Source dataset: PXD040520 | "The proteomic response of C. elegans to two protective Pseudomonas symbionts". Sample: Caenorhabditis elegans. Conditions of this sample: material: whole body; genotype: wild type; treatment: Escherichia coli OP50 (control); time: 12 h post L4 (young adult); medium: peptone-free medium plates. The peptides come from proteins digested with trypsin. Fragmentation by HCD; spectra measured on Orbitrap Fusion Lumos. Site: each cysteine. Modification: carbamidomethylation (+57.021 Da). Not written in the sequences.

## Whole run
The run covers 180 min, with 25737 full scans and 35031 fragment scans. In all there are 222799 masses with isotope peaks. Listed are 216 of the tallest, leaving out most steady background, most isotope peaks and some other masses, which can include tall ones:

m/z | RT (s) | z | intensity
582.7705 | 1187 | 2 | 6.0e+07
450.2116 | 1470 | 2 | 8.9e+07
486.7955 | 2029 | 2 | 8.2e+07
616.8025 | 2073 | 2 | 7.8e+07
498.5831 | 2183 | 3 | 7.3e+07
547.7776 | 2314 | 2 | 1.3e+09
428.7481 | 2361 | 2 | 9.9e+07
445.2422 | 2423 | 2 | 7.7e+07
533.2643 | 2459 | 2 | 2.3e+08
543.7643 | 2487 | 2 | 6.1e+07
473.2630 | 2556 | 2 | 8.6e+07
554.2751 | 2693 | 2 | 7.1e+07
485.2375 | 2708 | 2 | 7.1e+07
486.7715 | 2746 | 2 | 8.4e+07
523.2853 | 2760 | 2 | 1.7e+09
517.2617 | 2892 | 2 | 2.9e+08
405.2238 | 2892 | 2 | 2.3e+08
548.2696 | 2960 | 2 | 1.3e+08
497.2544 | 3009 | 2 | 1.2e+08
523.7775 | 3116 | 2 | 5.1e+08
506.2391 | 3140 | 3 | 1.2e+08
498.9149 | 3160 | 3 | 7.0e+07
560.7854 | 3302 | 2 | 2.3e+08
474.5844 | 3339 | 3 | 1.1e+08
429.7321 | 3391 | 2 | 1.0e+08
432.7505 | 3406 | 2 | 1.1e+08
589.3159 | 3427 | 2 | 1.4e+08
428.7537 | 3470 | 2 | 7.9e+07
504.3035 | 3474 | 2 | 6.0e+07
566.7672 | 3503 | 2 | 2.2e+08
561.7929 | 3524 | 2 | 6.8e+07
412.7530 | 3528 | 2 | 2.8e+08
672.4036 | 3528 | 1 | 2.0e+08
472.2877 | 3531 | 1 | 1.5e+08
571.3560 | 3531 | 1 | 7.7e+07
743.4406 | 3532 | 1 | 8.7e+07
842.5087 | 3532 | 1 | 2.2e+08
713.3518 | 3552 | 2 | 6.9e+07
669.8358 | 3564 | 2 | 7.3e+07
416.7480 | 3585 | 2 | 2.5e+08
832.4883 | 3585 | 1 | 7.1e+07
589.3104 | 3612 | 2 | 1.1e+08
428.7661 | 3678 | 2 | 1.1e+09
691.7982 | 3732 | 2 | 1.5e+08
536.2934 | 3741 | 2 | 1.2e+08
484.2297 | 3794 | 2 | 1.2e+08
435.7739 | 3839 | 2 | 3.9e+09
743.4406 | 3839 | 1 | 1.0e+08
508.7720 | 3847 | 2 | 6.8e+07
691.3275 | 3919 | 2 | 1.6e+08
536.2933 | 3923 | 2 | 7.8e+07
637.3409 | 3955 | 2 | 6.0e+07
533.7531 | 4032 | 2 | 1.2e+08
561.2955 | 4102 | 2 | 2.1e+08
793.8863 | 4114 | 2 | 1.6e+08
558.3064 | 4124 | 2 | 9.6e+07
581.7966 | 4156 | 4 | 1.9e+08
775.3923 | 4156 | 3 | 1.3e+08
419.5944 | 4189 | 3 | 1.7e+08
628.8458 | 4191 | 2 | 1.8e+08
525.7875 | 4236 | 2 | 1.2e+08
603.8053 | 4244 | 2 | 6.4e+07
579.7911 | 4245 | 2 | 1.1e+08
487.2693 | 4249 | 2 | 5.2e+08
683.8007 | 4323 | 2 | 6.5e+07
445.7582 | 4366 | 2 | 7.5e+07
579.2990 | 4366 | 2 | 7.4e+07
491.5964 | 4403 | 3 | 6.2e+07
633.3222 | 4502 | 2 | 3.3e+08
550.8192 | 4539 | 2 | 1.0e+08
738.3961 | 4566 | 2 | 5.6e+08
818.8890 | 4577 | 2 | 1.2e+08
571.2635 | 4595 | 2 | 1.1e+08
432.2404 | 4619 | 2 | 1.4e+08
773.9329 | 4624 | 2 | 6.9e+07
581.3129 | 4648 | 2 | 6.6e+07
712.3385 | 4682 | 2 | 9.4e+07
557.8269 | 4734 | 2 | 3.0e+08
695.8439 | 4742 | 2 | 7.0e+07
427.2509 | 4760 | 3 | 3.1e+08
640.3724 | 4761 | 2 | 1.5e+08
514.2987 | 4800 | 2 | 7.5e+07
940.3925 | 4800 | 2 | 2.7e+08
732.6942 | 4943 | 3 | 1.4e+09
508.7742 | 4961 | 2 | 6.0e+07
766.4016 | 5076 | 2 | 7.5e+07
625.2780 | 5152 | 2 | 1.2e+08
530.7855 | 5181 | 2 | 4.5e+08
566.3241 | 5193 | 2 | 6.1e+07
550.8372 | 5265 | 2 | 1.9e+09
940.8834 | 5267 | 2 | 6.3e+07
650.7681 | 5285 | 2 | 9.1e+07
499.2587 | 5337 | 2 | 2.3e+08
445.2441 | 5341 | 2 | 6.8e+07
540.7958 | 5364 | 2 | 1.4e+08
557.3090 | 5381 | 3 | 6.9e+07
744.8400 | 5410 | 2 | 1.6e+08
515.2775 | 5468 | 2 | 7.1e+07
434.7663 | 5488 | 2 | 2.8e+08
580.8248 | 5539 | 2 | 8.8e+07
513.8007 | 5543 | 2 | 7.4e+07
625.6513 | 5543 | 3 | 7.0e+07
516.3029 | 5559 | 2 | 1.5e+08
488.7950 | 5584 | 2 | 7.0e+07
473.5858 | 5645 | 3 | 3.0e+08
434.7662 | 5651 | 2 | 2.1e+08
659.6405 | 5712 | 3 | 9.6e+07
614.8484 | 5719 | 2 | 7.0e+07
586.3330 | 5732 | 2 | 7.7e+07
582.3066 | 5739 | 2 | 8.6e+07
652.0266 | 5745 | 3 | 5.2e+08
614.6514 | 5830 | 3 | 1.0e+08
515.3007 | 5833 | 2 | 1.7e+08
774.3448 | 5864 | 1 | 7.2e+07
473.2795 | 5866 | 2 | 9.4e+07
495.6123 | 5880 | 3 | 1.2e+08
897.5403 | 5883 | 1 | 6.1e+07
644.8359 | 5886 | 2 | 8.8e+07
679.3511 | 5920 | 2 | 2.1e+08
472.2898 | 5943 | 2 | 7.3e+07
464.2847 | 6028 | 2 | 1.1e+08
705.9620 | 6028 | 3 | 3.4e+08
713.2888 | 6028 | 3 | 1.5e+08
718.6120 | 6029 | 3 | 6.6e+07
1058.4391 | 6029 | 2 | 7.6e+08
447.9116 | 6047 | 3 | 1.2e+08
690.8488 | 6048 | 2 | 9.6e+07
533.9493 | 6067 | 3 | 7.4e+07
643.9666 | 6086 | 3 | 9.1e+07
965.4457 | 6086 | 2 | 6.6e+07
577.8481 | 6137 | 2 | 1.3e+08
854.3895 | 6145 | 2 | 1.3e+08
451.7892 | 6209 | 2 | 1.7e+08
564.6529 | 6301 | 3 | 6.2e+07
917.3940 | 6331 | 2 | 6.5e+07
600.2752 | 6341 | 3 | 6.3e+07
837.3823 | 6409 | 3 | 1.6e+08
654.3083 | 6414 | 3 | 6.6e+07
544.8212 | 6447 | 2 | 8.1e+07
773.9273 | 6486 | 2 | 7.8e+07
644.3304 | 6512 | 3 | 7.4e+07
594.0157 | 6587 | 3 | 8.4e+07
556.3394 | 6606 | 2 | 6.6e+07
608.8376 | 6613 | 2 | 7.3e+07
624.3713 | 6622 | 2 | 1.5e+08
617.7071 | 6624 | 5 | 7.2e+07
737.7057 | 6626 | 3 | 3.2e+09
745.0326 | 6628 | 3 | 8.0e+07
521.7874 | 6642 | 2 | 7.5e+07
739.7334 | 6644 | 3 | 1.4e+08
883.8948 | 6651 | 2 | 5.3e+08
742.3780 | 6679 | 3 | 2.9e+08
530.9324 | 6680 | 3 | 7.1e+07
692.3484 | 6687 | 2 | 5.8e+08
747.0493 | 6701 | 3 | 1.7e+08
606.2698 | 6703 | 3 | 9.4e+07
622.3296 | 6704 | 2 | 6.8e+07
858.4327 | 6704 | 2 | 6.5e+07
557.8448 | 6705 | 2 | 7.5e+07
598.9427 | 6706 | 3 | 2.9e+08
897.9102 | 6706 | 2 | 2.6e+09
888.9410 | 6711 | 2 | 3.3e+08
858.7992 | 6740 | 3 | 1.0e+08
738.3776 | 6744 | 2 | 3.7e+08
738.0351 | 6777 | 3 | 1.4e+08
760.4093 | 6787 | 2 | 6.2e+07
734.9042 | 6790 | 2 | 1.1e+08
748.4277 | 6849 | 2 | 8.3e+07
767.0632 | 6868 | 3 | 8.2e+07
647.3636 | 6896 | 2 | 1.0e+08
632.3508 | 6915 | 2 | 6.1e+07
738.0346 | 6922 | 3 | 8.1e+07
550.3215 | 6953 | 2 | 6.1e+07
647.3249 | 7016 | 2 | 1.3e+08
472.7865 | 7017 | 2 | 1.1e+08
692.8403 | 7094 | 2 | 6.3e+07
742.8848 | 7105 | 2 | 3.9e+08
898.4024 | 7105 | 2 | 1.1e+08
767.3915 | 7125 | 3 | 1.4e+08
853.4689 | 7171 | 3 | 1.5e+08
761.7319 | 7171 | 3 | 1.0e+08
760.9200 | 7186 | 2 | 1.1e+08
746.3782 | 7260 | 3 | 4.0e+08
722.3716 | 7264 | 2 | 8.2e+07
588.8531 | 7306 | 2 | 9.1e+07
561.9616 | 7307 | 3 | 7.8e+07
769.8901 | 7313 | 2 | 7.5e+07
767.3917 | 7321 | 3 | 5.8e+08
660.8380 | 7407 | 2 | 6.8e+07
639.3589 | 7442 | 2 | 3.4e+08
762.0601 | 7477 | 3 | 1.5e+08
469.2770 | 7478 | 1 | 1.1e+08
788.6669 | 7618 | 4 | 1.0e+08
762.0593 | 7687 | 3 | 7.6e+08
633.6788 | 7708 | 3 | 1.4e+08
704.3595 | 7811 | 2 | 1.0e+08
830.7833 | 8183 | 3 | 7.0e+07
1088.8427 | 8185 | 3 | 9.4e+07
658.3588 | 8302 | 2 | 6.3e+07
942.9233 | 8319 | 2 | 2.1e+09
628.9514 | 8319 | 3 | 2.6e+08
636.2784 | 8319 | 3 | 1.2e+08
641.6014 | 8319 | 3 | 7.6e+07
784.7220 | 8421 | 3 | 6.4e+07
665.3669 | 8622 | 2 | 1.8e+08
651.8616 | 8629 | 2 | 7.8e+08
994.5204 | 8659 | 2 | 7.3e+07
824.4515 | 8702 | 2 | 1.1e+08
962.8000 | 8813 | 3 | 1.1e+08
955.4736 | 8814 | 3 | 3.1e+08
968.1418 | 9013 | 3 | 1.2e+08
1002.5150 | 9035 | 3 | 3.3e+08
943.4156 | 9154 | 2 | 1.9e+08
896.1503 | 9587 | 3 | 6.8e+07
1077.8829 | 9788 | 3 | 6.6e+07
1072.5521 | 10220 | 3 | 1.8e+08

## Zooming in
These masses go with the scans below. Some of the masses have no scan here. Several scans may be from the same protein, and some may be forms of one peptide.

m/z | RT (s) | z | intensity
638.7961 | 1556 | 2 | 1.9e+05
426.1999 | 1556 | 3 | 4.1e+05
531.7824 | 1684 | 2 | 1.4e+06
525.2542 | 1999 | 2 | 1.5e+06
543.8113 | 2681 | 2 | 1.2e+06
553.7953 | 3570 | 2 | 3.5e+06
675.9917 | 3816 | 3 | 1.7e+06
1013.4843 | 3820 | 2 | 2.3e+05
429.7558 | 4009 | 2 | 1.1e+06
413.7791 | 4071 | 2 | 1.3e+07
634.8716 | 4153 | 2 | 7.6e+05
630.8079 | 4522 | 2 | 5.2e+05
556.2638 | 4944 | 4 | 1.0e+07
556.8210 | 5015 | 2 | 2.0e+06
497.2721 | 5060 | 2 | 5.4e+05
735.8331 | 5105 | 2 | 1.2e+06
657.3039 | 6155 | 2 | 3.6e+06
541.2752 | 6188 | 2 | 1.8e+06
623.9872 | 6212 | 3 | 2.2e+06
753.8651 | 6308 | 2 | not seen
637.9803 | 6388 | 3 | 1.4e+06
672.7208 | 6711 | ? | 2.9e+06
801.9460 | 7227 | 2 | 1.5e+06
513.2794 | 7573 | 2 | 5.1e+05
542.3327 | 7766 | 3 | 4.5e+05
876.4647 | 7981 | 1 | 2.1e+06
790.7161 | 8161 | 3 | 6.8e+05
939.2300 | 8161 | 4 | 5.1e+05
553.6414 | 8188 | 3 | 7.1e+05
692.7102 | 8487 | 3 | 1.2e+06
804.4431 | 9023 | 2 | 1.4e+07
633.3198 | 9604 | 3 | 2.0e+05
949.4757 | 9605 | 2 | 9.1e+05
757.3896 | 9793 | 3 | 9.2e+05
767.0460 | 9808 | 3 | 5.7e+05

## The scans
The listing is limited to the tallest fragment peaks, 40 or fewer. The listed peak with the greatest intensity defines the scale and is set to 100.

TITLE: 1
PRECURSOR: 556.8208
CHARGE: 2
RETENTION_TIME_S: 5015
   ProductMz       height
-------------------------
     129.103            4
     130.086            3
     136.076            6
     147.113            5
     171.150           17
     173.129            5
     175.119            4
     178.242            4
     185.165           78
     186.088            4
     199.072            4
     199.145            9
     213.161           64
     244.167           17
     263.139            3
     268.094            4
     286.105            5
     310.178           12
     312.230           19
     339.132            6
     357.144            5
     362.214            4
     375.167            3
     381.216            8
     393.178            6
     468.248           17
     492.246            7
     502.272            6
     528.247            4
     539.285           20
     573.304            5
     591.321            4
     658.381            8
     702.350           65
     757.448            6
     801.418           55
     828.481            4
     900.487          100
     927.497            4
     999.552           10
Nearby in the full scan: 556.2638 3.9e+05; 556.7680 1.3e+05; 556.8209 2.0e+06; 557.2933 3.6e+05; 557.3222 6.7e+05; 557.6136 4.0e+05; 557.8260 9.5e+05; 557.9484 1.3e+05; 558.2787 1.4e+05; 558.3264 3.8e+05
Assignment: LVVVYASAYK (near certain, 99%)
Ion assignments: 147.113 is y1, 310.178 is y2, 381.216 is y3, 468.248 is y4, 539.285 is y5, 702.350 is y6, 801.418 is y7, 900.487 is y8, 999.552 is y9, 213.161 is b2, 312.230 is b3, 129.103 is y1-H2O, 130.086 is y1-NH3, 185.165 is a2, 171.150 is int VV-CO, 199.145 is int VV, 263.139 is int VY, 393.178 is int YASA, 136.076 is immonium Y

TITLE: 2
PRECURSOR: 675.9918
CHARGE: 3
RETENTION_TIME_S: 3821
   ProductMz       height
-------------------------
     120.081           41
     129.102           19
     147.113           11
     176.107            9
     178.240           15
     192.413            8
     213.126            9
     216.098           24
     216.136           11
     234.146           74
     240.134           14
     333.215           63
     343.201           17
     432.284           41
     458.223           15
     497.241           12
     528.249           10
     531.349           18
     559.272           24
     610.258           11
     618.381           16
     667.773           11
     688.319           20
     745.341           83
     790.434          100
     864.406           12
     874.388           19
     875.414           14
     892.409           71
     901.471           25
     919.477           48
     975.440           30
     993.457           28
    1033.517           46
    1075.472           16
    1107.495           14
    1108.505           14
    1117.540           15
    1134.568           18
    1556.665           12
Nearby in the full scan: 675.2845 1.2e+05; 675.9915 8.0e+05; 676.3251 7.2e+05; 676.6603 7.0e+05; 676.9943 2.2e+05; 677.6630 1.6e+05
Assignment: KETAEEGFTNEDGSVVVSK (near certain, 99%)
Ion assignments: 147.113 is y1, 234.146 is y2, 333.215 is y3, 432.284 is y4, 531.349 is y5, 618.381 is y6, 790.434 is y8, 919.477 is y9, 1033.517 is y10, 1134.568 is y11, 559.272 is b5, 688.319 is b6, 745.341 is b7, 892.409 is b8, 993.457 is b9, 1107.495 is b10, 129.102 is y1-H2O, 216.136 is y2-H2O, 901.471 is y9-H2O, 1117.540 is y11-NH3, 240.134 is b2-H2O, 975.440 is b9-H2O, 610.258 is b11-NH3²⁺, 667.773 is b12-NH3²⁺, 216.098 is int TN, 343.201 is int GSVV, 120.081 is immonium F, 1108.505 is b10 isotope

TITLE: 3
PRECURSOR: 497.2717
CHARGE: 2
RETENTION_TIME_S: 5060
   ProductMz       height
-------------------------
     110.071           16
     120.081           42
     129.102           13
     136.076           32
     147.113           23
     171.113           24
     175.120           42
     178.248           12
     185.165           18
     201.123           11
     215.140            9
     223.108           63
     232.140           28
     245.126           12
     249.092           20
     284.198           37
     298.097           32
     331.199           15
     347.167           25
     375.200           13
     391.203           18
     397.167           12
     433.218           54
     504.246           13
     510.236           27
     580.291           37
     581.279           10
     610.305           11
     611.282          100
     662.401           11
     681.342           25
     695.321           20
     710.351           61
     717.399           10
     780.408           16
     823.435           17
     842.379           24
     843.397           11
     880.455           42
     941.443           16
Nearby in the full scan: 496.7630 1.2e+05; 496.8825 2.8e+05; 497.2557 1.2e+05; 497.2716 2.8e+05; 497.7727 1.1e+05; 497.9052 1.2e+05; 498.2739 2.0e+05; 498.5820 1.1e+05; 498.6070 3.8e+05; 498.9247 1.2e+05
Assignment: LGLVTYN(+0.98)GR (near certain, 99%)
Ion assignments: 175.120 is y1, 232.140 is y2, 347.167 is y3, 510.236 is y4, 611.282 is y5, 710.351 is y6, 823.435 is y7, 880.455 is y8, 171.113 is b2, 284.198 is b3, 201.123 is int VT, 136.076 is immonium Y

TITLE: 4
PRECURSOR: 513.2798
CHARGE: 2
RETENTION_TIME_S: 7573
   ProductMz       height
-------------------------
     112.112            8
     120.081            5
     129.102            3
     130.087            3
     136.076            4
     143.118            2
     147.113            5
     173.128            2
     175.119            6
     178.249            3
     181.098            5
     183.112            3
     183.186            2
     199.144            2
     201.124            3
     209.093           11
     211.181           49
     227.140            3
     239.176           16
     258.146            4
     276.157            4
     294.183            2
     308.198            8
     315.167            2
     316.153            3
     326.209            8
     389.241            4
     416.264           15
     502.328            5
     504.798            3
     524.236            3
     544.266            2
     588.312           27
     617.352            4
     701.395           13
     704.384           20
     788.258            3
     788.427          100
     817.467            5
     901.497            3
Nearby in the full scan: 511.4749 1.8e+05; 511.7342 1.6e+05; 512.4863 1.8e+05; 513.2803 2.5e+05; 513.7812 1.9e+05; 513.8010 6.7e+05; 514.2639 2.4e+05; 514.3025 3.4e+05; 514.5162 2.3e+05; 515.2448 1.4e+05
Assignment: (-17.03)-QPISDLLEK (near certain, 99%)
Ion assignments: 147.113 is y1, 276.157 is y2, 389.241 is y3, 502.328 is y4, 617.352 is y5, 704.384 is y6, 817.467 is y7, 209.093 is b2, 524.236 is b5, 129.102 is y1-H2O, 130.087 is y1-NH3, 258.146 is y2-H2O, 181.098 is a2, 294.183 is a3, 316.153 is int ISD

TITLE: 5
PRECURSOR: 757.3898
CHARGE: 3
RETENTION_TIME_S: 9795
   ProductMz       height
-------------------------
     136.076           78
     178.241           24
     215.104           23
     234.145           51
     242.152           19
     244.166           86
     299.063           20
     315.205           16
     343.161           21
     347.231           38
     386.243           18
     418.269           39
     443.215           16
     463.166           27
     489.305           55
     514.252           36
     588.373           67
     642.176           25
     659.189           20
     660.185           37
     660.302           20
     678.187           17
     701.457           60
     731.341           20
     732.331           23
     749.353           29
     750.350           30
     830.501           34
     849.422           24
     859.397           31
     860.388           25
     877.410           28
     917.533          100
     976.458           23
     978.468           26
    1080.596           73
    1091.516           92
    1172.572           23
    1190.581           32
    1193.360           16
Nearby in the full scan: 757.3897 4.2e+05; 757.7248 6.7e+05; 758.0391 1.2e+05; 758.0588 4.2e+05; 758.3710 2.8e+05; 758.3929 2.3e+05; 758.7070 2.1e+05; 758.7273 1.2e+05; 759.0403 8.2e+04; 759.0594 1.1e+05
Assignment: LGTYDQAQVDVYSEIVAALSK (near certain, 99%)
Ion assignments: 234.145 is y2, 347.231 is y3, 418.269 is y4, 489.305 is y5, 588.373 is y6, 701.457 is y7, 830.501 is y8, 917.533 is y9, 1080.596 is y10, 749.353 is b7, 877.410 is b8, 1091.516 is b10, 1190.581 is b11, 660.302 is b6-H2O, 731.341 is b7-H2O, 732.331 is b7-NH3, 859.397 is b8-H2O, 860.388 is b8-NH3, 1172.572 is b11-H2O, 244.166 is a3, 215.104 is int VD, 242.152 is int VAA, 343.161 is int QVD, 136.076 is immonium Y

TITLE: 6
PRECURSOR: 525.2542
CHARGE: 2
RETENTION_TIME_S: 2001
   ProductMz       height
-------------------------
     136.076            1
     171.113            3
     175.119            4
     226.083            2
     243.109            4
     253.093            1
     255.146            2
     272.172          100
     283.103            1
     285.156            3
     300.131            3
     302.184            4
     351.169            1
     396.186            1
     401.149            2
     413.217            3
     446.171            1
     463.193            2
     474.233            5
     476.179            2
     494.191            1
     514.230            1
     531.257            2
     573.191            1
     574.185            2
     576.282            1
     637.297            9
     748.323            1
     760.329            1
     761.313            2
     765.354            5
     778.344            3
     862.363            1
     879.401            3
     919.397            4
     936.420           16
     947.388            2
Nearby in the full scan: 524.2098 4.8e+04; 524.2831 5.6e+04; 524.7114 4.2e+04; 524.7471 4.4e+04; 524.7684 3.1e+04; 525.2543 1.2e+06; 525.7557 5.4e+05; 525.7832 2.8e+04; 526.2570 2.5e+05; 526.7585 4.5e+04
Assignment: IGNQYSDPR (near certain, 99%)
Ion assignments: 175.119 is y1, 272.172 is y2, 474.233 is y4, 637.297 is y5, 765.354 is y6, 879.401 is y7, 936.420 is y8, 171.113 is b2, 285.156 is b3, 413.217 is b4, 576.282 is b5, 778.344 is b7, 255.146 is y2-NH3, 748.323 is y6-NH3, 862.363 is y7-NH3, 919.397 is y8-NH3, 396.186 is b4-NH3, 760.329 is b7-H2O, 761.313 is b7-NH3, 243.109 is int NQ, 300.131 is int GNQ, 463.193 is int GNQY, 494.191 is int QYSD, 136.076 is immonium Y

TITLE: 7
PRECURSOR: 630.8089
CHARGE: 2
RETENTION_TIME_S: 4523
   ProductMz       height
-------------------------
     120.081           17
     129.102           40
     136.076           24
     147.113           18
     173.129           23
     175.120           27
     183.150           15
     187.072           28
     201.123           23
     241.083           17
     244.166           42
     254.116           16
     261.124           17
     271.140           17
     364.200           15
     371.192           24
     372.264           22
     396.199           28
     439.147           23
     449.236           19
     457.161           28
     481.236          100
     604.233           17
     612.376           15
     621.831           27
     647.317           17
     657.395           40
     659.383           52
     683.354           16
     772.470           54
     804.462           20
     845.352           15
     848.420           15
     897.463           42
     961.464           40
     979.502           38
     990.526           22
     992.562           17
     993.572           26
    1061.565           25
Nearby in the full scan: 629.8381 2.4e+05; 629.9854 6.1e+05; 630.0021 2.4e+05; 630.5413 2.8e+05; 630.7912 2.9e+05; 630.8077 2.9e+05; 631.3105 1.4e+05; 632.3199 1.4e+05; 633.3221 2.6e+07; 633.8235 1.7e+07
Assignment: (-17.03)-QEDTFDAVKPK (near certain, 99%)
Ion assignments: 147.113 is y1, 244.166 is y2, 372.264 is y3, 657.395 is y6, 804.462 is y7, 241.083 is b2, 457.161 is b4, 604.233 is b5, 129.102 is y1-H2O, 439.147 is b4-H2O, 120.081 is immonium F

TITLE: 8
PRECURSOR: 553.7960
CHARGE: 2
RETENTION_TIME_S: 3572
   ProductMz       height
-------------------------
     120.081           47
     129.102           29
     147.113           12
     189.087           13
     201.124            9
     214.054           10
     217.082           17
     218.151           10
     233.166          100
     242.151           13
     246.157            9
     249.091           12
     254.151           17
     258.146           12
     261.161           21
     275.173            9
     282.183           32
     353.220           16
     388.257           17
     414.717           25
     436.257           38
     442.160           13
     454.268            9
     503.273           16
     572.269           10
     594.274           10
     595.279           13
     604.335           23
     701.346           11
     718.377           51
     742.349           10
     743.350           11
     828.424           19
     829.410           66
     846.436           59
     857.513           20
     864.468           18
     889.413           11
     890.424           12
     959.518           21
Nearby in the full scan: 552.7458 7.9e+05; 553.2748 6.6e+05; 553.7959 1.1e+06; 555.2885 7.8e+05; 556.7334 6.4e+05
Assignment: FLQNTDLQK (near certain, 99%)
Ion assignments: 147.113 is y1, 275.173 is y2, 388.257 is y3, 604.335 is y5, 718.377 is y6, 846.436 is y7, 959.518 is y8, 261.161 is b2, 129.102 is y1-H2O, 258.146 is y2-NH3, 701.346 is y6-NH3, 828.424 is y7-H2O, 829.410 is y7-NH3, 414.717 is y7-H2O²⁺, 233.166 is a2, 189.087 is int TD-CO, 217.082 is int TD, 242.151 is int LQ, 120.081 is immonium F

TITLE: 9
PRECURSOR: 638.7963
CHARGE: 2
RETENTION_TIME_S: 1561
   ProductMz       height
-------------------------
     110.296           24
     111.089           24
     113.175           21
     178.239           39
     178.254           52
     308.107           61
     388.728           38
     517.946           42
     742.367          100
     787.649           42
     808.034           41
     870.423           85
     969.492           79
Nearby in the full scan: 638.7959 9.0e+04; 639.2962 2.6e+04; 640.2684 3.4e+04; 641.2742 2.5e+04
Assignment: FCVQSGHTGQR (very likely, 90%)
Ion assignments: 742.367 is y7, 870.423 is y8, 969.492 is y9, 308.107 is b2

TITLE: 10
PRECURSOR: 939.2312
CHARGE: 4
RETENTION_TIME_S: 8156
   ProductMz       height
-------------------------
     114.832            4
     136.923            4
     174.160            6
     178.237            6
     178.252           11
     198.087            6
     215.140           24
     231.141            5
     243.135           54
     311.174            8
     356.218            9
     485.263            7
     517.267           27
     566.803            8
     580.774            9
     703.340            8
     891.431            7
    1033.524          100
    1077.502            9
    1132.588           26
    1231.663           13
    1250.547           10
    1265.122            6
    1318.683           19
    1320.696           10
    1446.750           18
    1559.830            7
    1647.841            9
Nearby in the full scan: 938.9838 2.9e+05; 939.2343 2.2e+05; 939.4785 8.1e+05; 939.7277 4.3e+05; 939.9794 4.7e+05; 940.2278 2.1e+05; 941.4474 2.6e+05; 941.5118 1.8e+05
Assignment: LEIEPVQVSHDQDATLNFATVQSVVPGAHGLYYR (toss-up, 60%)
Ion assignments: 1033.524 is y9, 517.267 is y9²⁺, 1231.663 is y11, 1318.683 is y12, 1446.750 is y13, 243.135 is b2, 356.218 is b3, 485.263 is b4, 1132.588 is b10, 566.803 is b10²⁺, 215.140 is a2

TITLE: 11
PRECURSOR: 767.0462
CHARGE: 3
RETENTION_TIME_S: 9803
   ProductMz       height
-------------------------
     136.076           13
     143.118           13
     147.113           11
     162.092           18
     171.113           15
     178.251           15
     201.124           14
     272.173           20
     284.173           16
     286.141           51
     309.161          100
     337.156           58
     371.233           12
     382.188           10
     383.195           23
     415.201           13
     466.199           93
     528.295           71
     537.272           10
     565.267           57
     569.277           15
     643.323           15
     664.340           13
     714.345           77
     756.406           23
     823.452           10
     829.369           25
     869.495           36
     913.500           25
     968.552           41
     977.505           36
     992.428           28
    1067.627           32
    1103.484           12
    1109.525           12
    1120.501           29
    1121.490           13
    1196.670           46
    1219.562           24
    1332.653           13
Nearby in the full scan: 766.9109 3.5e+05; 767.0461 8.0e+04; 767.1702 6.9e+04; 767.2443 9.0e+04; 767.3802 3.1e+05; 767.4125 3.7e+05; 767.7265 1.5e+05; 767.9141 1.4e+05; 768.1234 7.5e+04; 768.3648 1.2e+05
Assignment: GLDIPAVDWIVQYDPTDEPR (very likely, 90%)
Ion assignments: 272.173 is y2, 714.345 is y6, 829.369 is y7, 992.428 is y8, 1120.501 is y9, 1219.562 is y10, 1332.653 is y11, 171.113 is b2, 286.141 is b3, 143.118 is a2, 383.195 is int PAVD, 415.201 is int DWI, 569.277 is int PAVDW, 136.076 is immonium Y

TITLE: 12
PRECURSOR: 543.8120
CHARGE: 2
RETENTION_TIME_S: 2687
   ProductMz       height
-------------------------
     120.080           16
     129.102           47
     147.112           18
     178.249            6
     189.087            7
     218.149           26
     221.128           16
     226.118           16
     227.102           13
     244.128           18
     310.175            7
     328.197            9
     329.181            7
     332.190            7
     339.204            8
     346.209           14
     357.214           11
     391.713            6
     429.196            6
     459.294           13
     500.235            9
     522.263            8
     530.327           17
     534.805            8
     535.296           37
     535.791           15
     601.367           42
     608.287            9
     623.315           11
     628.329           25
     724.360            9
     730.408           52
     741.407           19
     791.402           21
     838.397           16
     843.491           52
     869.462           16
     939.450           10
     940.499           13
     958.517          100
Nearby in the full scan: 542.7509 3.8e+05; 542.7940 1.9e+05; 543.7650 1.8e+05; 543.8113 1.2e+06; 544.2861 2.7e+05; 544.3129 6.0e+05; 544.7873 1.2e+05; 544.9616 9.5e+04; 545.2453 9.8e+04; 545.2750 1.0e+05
Assignment: KDIEAALQAK (near certain, 99%)
Ion assignments: 147.112 is y1, 218.149 is y2, 346.209 is y3, 459.294 is y4, 530.327 is y5, 601.367 is y6, 730.408 is y7, 843.491 is y8, 958.517 is y9, 244.128 is b2, 357.214 is b3, 628.329 is b6, 741.407 is b7, 869.462 is b8, 940.499 is b9, 129.102 is y1-H2O, 328.197 is y3-H2O, 329.181 is y3-NH3, 226.118 is b2-H2O, 227.102 is b2-NH3, 339.204 is b3-H2O, 534.805 is p-H2O²⁺, 535.296 is p-NH3²⁺, 429.196 is int DIEA

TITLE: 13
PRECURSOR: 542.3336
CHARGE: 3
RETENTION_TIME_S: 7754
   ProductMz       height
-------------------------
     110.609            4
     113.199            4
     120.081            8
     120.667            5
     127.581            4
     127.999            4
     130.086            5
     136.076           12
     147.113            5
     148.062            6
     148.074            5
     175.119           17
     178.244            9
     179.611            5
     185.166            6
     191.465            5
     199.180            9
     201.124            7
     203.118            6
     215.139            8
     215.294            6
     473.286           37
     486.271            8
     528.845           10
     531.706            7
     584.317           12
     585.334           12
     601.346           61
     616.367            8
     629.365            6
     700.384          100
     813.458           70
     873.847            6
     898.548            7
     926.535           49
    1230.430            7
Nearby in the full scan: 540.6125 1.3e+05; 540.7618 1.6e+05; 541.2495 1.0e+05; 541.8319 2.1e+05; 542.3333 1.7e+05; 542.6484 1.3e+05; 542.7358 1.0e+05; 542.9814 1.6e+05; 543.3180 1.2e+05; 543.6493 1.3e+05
Assignment: no confident match

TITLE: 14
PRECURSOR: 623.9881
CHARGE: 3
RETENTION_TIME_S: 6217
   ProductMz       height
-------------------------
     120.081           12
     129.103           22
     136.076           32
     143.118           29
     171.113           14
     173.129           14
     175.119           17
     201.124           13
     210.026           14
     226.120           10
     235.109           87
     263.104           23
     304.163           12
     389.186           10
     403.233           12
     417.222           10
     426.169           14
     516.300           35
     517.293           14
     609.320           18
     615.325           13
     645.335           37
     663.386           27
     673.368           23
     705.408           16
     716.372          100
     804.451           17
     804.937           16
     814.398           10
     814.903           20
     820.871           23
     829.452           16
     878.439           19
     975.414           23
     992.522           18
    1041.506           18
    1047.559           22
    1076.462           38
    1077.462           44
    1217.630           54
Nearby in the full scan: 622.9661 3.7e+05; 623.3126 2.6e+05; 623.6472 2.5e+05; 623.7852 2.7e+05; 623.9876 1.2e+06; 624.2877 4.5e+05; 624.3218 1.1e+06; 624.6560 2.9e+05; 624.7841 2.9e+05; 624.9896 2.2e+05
Assignment: DFYVKPQYIAEVNQR (near certain, 99%)
Ion assignments: 175.119 is y1, 417.222 is y3, 645.335 is y5, 716.372 is y6, 829.452 is y7, 992.522 is y8, 1217.630 is y10, 609.320 is y10²⁺, 673.368 is y11²⁺, 263.104 is b2, 426.169 is b3, 878.439 is b7, 1041.506 is b8, 235.109 is a2, 226.120 is int PQ, 389.186 is int PQY, 120.081 is immonium F, 136.076 is immonium Y

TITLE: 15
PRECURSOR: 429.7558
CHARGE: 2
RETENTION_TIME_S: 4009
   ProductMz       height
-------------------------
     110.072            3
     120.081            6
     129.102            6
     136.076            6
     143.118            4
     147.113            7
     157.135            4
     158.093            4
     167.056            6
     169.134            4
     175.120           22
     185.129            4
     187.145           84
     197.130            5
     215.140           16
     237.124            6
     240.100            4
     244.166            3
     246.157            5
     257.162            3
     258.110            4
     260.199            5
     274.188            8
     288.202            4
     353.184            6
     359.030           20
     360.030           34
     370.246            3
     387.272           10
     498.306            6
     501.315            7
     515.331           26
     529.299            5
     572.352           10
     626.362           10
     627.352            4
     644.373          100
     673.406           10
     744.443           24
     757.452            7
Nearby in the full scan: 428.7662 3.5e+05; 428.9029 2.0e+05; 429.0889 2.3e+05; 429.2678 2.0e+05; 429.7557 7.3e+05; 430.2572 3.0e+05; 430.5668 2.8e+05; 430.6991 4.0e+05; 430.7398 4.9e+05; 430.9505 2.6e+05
Assignment: TLEQLVR (near certain, 99%)
Ion assignments: 175.120 is y1, 274.188 is y2, 387.272 is y3, 515.331 is y4, 644.373 is y5, 757.452 is y6, 215.140 is b2, 158.093 is y1-NH3, 257.162 is y2-NH3, 370.246 is y3-NH3, 498.306 is y4-NH3, 626.362 is y5-H2O, 627.352 is y5-NH3, 197.130 is b2-H2O, 187.145 is a2, 240.100 is int EQ-H2O, 258.110 is int EQ

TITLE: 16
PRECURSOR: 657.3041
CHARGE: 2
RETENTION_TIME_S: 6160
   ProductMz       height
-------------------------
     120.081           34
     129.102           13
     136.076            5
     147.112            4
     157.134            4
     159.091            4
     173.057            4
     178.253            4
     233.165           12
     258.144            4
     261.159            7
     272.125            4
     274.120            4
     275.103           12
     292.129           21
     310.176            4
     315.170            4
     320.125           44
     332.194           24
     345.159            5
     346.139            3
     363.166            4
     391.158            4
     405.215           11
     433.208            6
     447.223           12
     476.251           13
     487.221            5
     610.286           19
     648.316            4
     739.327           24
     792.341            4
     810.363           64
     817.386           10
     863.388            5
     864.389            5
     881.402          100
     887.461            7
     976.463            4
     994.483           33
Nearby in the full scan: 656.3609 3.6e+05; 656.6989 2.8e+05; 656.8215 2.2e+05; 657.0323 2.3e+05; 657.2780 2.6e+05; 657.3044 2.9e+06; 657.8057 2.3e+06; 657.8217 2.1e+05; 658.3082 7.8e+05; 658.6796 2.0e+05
Assignment: N(+0.98)GFLAAEYDGQK (near certain, 98%)
Ion assignments: 147.112 is y1, 332.194 is y3, 447.223 is y4, 610.286 is y5, 739.327 is y6, 810.363 is y7, 881.402 is y8, 994.483 is y9, 173.057 is b2, 320.125 is b3, 433.208 is b4, 129.102 is y1-H2O, 258.144 is y2-NH3, 315.170 is y3-NH3, 863.388 is y8-H2O, 487.221 is b5-NH3, 292.129 is a3, 405.215 is a4, 233.165 is int FL-CO, 261.159 is int FL, 272.125 is int AAE, 120.081 is immonium F, 136.076 is immonium Y, 864.389 is y8-H2O isotope

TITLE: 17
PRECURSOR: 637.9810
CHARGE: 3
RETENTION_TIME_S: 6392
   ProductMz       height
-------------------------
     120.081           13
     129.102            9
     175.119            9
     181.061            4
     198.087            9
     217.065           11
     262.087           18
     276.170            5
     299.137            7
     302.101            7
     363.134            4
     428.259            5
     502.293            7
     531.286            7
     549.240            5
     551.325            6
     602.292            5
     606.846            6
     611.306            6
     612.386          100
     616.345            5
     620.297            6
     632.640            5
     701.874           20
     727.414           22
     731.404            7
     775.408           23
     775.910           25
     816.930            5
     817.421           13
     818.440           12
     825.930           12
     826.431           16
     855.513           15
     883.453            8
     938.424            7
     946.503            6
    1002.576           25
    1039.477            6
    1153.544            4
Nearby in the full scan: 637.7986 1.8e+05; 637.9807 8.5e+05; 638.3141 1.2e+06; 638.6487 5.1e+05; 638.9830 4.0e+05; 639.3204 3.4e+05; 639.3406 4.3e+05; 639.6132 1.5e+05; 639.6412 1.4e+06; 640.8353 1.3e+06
Assignment: M(+15.99)NTFGDEVFKDPQVLR (near certain, 99%)
Ion assignments: 175.119 is y1, 612.386 is y5, 727.414 is y6, 855.513 is y7, 428.259 is y7²⁺, 1002.576 is y8, 551.325 is y9²⁺, 701.874 is y12²⁺, 775.408 is y13²⁺, 825.930 is y14²⁺, 262.087 is b2, 363.134 is b3, 606.846 is y10-H2O²⁺, 816.930 is y14-H2O²⁺, 817.421 is y14-NH3²⁺, 198.087 is b2-CH4SO, 299.137 is b3-CH4SO, 276.170 is int FK, 302.101 is int GDE, 120.081 is immonium F, 775.910 is y13²⁺ isotope, 826.431 is y14²⁺ isotope

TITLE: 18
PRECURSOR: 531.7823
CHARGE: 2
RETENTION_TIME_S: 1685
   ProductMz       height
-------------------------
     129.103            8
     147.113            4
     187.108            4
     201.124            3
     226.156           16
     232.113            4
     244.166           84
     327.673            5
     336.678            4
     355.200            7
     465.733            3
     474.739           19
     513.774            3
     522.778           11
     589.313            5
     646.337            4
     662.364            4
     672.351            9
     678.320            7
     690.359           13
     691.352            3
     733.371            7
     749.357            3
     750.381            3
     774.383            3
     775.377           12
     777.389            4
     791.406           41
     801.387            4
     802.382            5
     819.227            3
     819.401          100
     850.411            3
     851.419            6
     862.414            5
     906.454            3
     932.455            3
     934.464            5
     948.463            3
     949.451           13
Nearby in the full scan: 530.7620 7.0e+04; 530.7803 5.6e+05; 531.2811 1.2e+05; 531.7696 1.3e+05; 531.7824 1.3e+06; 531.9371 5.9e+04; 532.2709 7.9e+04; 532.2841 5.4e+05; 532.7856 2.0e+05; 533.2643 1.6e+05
Assignment: RFSPTTEPK (near certain, 99%)
Ion assignments: 147.113 is y1, 244.166 is y2, 672.351 is y6, 336.678 is y6²⁺, 906.454 is y8, 589.313 is b5, 690.359 is b6, 819.401 is b7, 129.103 is y1-H2O, 226.156 is y2-H2O, 355.200 is y3-H2O, 327.673 is y6-H2O²⁺, 801.387 is b7-H2O, 802.382 is b7-NH3, 662.364 is a6, 791.406 is a7, 522.778 is p-H2O²⁺

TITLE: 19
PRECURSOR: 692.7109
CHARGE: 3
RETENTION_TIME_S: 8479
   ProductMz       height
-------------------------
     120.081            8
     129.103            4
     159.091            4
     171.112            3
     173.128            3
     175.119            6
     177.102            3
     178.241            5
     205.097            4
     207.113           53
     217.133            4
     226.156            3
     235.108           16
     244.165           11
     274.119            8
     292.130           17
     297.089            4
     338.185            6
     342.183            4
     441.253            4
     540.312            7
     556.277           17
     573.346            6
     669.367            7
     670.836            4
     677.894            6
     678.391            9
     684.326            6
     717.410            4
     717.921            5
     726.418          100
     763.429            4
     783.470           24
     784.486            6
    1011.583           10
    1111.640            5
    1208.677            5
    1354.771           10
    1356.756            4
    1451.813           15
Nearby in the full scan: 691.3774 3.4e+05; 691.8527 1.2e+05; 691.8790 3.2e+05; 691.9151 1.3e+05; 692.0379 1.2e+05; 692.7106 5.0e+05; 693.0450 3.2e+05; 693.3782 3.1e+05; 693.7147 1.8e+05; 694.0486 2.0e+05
Assignment: SFGFSVPPFVDLPISNKPK (very likely, 90%)
Ion assignments: 244.165 is y2, 783.470 is y7, 1011.583 is y9, 1354.771 is y12, 677.894 is y12²⁺, 1451.813 is y13, 726.418 is y13²⁺, 235.108 is b2, 292.130 is b3, 129.103 is y1-H2O, 226.156 is y2-H2O, 669.367 is y12-NH3²⁺, 717.410 is y13-H2O²⁺, 274.119 is b3-H2O, 207.113 is a2, 177.102 is int FG-CO, 205.097 is int FG, 342.183 is int PPF, 441.253 is int VPPF, 540.312 is int PISNK, 556.277 is int PPFVD, 120.081 is immonium F, 678.391 is y12²⁺ isotope

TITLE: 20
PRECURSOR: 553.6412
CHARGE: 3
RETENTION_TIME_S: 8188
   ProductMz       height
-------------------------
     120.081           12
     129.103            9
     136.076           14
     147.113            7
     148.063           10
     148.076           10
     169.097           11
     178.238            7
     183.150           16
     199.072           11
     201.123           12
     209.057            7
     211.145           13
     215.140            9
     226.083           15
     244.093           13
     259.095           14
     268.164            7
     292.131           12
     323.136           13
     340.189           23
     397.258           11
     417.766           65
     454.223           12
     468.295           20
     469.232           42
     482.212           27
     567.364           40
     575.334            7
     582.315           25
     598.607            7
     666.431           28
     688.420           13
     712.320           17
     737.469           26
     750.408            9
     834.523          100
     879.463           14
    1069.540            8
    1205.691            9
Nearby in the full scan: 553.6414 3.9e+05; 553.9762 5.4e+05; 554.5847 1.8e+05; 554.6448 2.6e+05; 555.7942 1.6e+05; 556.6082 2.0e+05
Assignment: ENPLEEIPAVVAHLK (near certain, 99%)
Ion assignments: 147.113 is y1, 397.258 is y3, 468.295 is y4, 567.364 is y5, 666.431 is y6, 737.469 is y7, 834.523 is y8, 417.766 is y8²⁺, 1205.691 is y11, 244.093 is b2, 712.320 is b6, 129.103 is y1-H2O, 226.083 is b2-H2O, 323.136 is b3-H2O, 169.097 is int PA, 183.150 is int PL-CO, 211.145 is int PL, 259.095 is int EE, 268.164 is int PAV, 340.189 is int PLE, 469.232 is int PLEE, 575.334 is int PAVVAH, 582.315 is int PLEEI

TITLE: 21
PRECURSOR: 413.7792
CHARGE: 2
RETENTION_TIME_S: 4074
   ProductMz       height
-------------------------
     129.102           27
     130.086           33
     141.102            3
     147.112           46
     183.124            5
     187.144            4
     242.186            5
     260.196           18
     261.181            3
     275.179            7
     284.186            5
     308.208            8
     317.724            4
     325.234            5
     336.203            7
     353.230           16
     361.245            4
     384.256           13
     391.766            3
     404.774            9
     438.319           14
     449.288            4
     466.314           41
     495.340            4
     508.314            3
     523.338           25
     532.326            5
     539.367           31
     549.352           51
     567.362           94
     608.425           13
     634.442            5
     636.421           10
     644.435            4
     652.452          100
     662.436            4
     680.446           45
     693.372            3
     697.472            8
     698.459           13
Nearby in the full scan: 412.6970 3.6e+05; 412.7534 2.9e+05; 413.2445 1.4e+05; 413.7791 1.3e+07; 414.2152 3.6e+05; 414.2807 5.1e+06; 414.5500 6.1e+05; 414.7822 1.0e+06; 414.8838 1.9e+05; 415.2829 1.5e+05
Assignment: VPRLTIK (very likely, 95%)
Ion assignments: 147.112 is y1, 260.196 is y2, 361.245 is y3, 353.230 is b3, 466.314 is b4, 567.362 is b5, 284.186 is b5²⁺, 680.446 is b6, 129.102 is y1-H2O, 130.086 is y1-NH3, 242.186 is y2-H2O, 336.203 is b3-NH3, 449.288 is b4-NH3, 549.352 is b5-H2O, 275.179 is b5-H2O²⁺, 662.436 is b6-H2O, 325.234 is a3, 438.319 is a4, 539.367 is a5, 652.452 is a6, 404.774 is p-H2O²⁺

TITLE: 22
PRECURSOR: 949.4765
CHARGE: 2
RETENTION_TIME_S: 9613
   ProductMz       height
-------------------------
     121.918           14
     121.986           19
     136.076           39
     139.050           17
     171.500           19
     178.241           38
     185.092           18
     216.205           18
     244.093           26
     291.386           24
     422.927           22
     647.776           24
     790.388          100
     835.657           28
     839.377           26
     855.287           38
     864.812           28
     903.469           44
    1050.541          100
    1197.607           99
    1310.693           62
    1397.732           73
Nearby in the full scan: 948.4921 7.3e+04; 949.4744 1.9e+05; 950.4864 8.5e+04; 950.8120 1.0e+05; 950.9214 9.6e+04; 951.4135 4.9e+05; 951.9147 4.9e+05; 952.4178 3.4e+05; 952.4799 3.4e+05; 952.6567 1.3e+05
Assignment: SGDQLSLFFLPFQENR (very likely, 90%)
Ion assignments: 790.388 is y6, 903.469 is y7, 1050.541 is y8, 1197.607 is y9, 1310.693 is y10, 1397.732 is y11, 244.093 is int DQ

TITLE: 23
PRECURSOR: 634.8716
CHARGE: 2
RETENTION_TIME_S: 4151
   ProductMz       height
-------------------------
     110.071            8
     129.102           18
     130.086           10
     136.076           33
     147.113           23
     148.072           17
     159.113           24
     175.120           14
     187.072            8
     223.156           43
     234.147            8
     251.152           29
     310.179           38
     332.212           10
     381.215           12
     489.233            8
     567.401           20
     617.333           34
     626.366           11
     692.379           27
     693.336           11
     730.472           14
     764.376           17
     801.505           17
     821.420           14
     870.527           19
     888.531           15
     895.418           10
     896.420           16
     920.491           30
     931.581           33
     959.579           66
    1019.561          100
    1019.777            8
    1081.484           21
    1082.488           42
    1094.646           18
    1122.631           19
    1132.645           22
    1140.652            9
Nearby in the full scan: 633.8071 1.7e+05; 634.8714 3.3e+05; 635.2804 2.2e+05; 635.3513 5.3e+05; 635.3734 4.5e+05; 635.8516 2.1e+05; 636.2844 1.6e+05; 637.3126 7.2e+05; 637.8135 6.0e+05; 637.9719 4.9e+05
Against scan 1, the neutral mass is about 156.10 Da heavier. Recurring here: that scan's y1, y2 and y3.
Assignment: RLVVVYASAYK (near certain, 99%)
Ion assignments: 147.113 is y1, 310.179 is y2, 381.215 is y3, 567.401 is b5, 730.472 is b6, 801.505 is b7, 888.531 is b8, 959.579 is b9, 1122.631 is b10, 129.102 is y1-H2O, 130.086 is y1-NH3, 1094.646 is y10-H2O, 870.527 is b8-H2O, 931.581 is a9, 626.366 is p-NH3²⁺, 136.076 is immonium Y

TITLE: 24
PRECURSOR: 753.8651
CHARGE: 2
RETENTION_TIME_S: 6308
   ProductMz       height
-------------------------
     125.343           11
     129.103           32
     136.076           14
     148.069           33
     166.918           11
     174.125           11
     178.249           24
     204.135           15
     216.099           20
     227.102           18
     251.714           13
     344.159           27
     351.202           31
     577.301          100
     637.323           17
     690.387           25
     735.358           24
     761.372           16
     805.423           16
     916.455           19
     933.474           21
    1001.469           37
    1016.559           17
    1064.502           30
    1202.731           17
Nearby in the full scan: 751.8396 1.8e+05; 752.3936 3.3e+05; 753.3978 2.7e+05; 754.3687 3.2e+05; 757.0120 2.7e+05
Assignment: TNQVMQDIPEFGK (near certain, 99%)
Ion assignments: 204.135 is y2, 351.202 is y3, 577.301 is y5, 690.387 is y6, 805.423 is y7, 933.474 is y8, 216.099 is b2, 344.159 is b3, 129.103 is y1-H2O, 916.455 is y8-NH3, 637.323 is y11-H2O²⁺, 227.102 is int PE

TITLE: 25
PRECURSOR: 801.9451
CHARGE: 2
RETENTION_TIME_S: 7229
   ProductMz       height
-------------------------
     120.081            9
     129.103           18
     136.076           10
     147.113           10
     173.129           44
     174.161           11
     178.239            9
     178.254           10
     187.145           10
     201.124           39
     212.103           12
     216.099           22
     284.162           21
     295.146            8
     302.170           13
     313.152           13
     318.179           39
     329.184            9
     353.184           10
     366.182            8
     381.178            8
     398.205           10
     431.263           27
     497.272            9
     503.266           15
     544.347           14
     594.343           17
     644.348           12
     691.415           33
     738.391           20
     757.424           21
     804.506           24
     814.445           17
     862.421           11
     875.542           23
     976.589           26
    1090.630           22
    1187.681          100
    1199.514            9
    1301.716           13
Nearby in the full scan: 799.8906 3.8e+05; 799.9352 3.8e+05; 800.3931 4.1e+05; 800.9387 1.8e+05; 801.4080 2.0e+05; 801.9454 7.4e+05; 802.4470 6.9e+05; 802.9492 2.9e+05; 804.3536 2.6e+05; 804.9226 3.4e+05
Assignment: SLTNPNTAIFLIGNK (near certain, 99%)
Ion assignments: 147.113 is y1, 318.179 is y3, 431.263 is y4, 544.347 is y5, 691.415 is y6, 804.506 is y7, 875.542 is y8, 976.589 is y9, 1090.630 is y10, 1187.681 is y11, 594.343 is y11²⁺, 1301.716 is y12, 201.124 is b2, 302.170 is b3, 129.103 is y1-H2O, 284.162 is b3-H2O, 398.205 is b4-H2O, 173.129 is a2, 212.103 is int NP, 216.099 is int TN, 313.152 is int TNP, 329.184 is int LTN, 497.272 is int PNTAI, 120.081 is immonium F

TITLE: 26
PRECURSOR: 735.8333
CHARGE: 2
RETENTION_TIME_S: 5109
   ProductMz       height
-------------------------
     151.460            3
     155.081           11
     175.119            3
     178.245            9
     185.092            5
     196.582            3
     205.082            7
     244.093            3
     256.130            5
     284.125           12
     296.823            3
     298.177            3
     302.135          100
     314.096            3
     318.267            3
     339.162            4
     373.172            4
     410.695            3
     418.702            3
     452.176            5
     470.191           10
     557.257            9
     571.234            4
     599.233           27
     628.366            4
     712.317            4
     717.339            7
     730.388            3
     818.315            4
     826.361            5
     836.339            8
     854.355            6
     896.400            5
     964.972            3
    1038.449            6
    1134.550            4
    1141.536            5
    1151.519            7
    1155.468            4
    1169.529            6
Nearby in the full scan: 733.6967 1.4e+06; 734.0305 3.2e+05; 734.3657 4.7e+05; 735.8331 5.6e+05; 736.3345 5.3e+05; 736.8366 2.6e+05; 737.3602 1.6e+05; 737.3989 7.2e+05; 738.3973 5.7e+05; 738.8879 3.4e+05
Assignment: TTLPGEGEEPSAPGE (very likely, 90%)
Ion assignments: 205.082 is y2, 302.135 is y3, 373.172 is y4, 557.257 is y6, 1155.468 is y12, 1169.529 is b12, 284.125 is y3-H2O, 854.355 is y9-H2O, 185.092 is b2-H2O, 298.177 is b3-H2O, 896.400 is b9-H2O, 1151.519 is b12-H2O, 1141.536 is a12, 155.081 is int PG, 244.093 is int GEG, 256.130 is int PSA, 470.191 is int PGEGE, 599.233 is int PGEGEE

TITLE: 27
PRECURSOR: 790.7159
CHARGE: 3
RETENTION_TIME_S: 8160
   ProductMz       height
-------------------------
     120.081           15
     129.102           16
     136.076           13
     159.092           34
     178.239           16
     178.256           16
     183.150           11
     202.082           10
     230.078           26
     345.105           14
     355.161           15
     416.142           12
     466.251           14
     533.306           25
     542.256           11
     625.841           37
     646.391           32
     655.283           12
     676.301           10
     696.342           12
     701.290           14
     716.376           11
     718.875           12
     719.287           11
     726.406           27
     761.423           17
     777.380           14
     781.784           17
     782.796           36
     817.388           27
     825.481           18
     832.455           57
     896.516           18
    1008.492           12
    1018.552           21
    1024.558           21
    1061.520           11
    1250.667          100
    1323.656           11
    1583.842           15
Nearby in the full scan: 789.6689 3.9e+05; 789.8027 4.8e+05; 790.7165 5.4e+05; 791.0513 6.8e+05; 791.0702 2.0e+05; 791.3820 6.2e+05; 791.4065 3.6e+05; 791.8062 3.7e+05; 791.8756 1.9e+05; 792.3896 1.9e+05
Assignment: NDDAANSVFWPEQAVFLGHPR (near certain, 99%)
Ion assignments: 466.251 is y4, 726.406 is y6, 825.481 is y7, 896.516 is y8, 1024.558 is y9, 1250.667 is y11, 625.841 is y11²⁺, 718.875 is y12²⁺, 1583.842 is y13, 230.078 is b2, 345.105 is b3, 416.142 is b4, 202.082 is a2, 355.161 is int PEQ, 120.081 is immonium F, 159.092 is immonium W

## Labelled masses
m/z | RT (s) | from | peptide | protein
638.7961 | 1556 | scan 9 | FCVQSGHTGQR | lam-2
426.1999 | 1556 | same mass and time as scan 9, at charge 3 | FCVQSGHTGQR | lam-2
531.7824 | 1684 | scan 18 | RFSPTTEPK | gpx-2
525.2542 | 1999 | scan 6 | IGNQYSDPR | clec-63
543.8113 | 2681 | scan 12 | KDIEAALQAK | gpx-2
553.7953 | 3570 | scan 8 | FLQNTDLQK | nep-22
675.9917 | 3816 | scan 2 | KETAEEGFTNEDGSVVVSK | unc-44
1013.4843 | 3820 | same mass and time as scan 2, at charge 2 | KETAEEGFTNEDGSVVVSK | unc-44
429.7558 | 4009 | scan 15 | TLEQLVR | tric-1B.1
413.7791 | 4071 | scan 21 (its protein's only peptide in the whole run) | VPRLTIK | pqn-15 (rests on one peptide)
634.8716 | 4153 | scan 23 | RLVVVYASAYK | clec-63
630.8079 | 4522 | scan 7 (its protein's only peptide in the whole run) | (-17.03)-QEDTFDAVKPK | Lipoprotein (O76715) (rests on one peptide)
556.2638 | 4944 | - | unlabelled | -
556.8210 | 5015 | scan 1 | LVVVYASAYK | clec-63
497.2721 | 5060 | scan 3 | LGLVTYN(+0.98)GR | clec-63
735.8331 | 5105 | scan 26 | TTLPGEGEEPSAPGE | a variant or close relative of unc-44
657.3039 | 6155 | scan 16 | N(+0.98)GFLAAEYDGQK | clec-63
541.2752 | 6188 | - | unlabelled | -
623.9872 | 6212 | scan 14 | DFYVKPQYIAEVNQR | nep-22
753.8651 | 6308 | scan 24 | TNQVMQDIPEFGK | nep-22
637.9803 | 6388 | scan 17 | M(+15.99)NTFGDEVFKDPQVLR | lam-2
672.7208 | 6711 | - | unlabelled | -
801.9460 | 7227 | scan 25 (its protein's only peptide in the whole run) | SLTNPNTAIFLIGNK | rab-14 (rests on one peptide)
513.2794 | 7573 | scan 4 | (-17.03)-QPISDLLEK | epg-3
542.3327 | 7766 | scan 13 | unlabelled | -
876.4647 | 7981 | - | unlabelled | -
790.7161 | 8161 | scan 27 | NDDAANSVFWPEQAVFLGHPR | gcs-1
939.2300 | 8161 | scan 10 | LEIEPVQVSHDQDATLNFATVQSVVPGAHGLYYR (uncertain) | AMPK1_CBM domain-containing protein (H2L049), if the peptide is right
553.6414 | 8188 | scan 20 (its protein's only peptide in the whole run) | ENPLEEIPAVVAHLK | lron-7 (rests on one peptide)
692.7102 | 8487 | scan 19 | SFGFSVPPFVDLPISNKPK | ATP-dependent RNA helicase (O61815)
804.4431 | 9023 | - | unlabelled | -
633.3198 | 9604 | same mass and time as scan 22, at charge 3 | SGDQLSLFFLPFQENR | unc-44
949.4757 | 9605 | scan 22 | SGDQLSLFFLPFQENR | unc-44
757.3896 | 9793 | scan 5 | LGTYDQAQVDVYSEIVAALSK | nep-22
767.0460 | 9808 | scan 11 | GLDIPAVDWIVQYDPTDEPR | ATP-dependent RNA helicase (O61815)

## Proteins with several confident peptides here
- Scans 1, 3, 6, 16 and 23: 5 peptides of C-type LECtin (clec-63, O45444). These scans cover residues 93-101, 105-113, 173-183 and 298-309 of its 411 residues.
- Scans 2, 22 and 26: 3 peptides of AO13 ankyrin (unc-44, Q17343) or of its close relatives.
- Scans 5, 8, 14 and 24: 4 peptides of Neprilysin (nep-22, Q22763). These scans cover residues 97-105, 111-131, 236-250 and 762-774 of its 798 residues.
- Scans 9 and 17: 2 peptides of Laminin-like protein lam-2 (lam-2, Q18823). These scans cover residues 78-88 and 257-272 of its 1633 residues.
- Scans 11 and 19: 2 peptides of ATP-dependent RNA helicase (B0511.6, O61815). These scans cover residues 377-396 and 501-519 of its 544 residues.
- Scans 12 and 18: 2 peptides of Glutathione peroxidase 2 (gpx-2, O62327). These scans cover residues 141-149 and 153-162 of its 163 residues.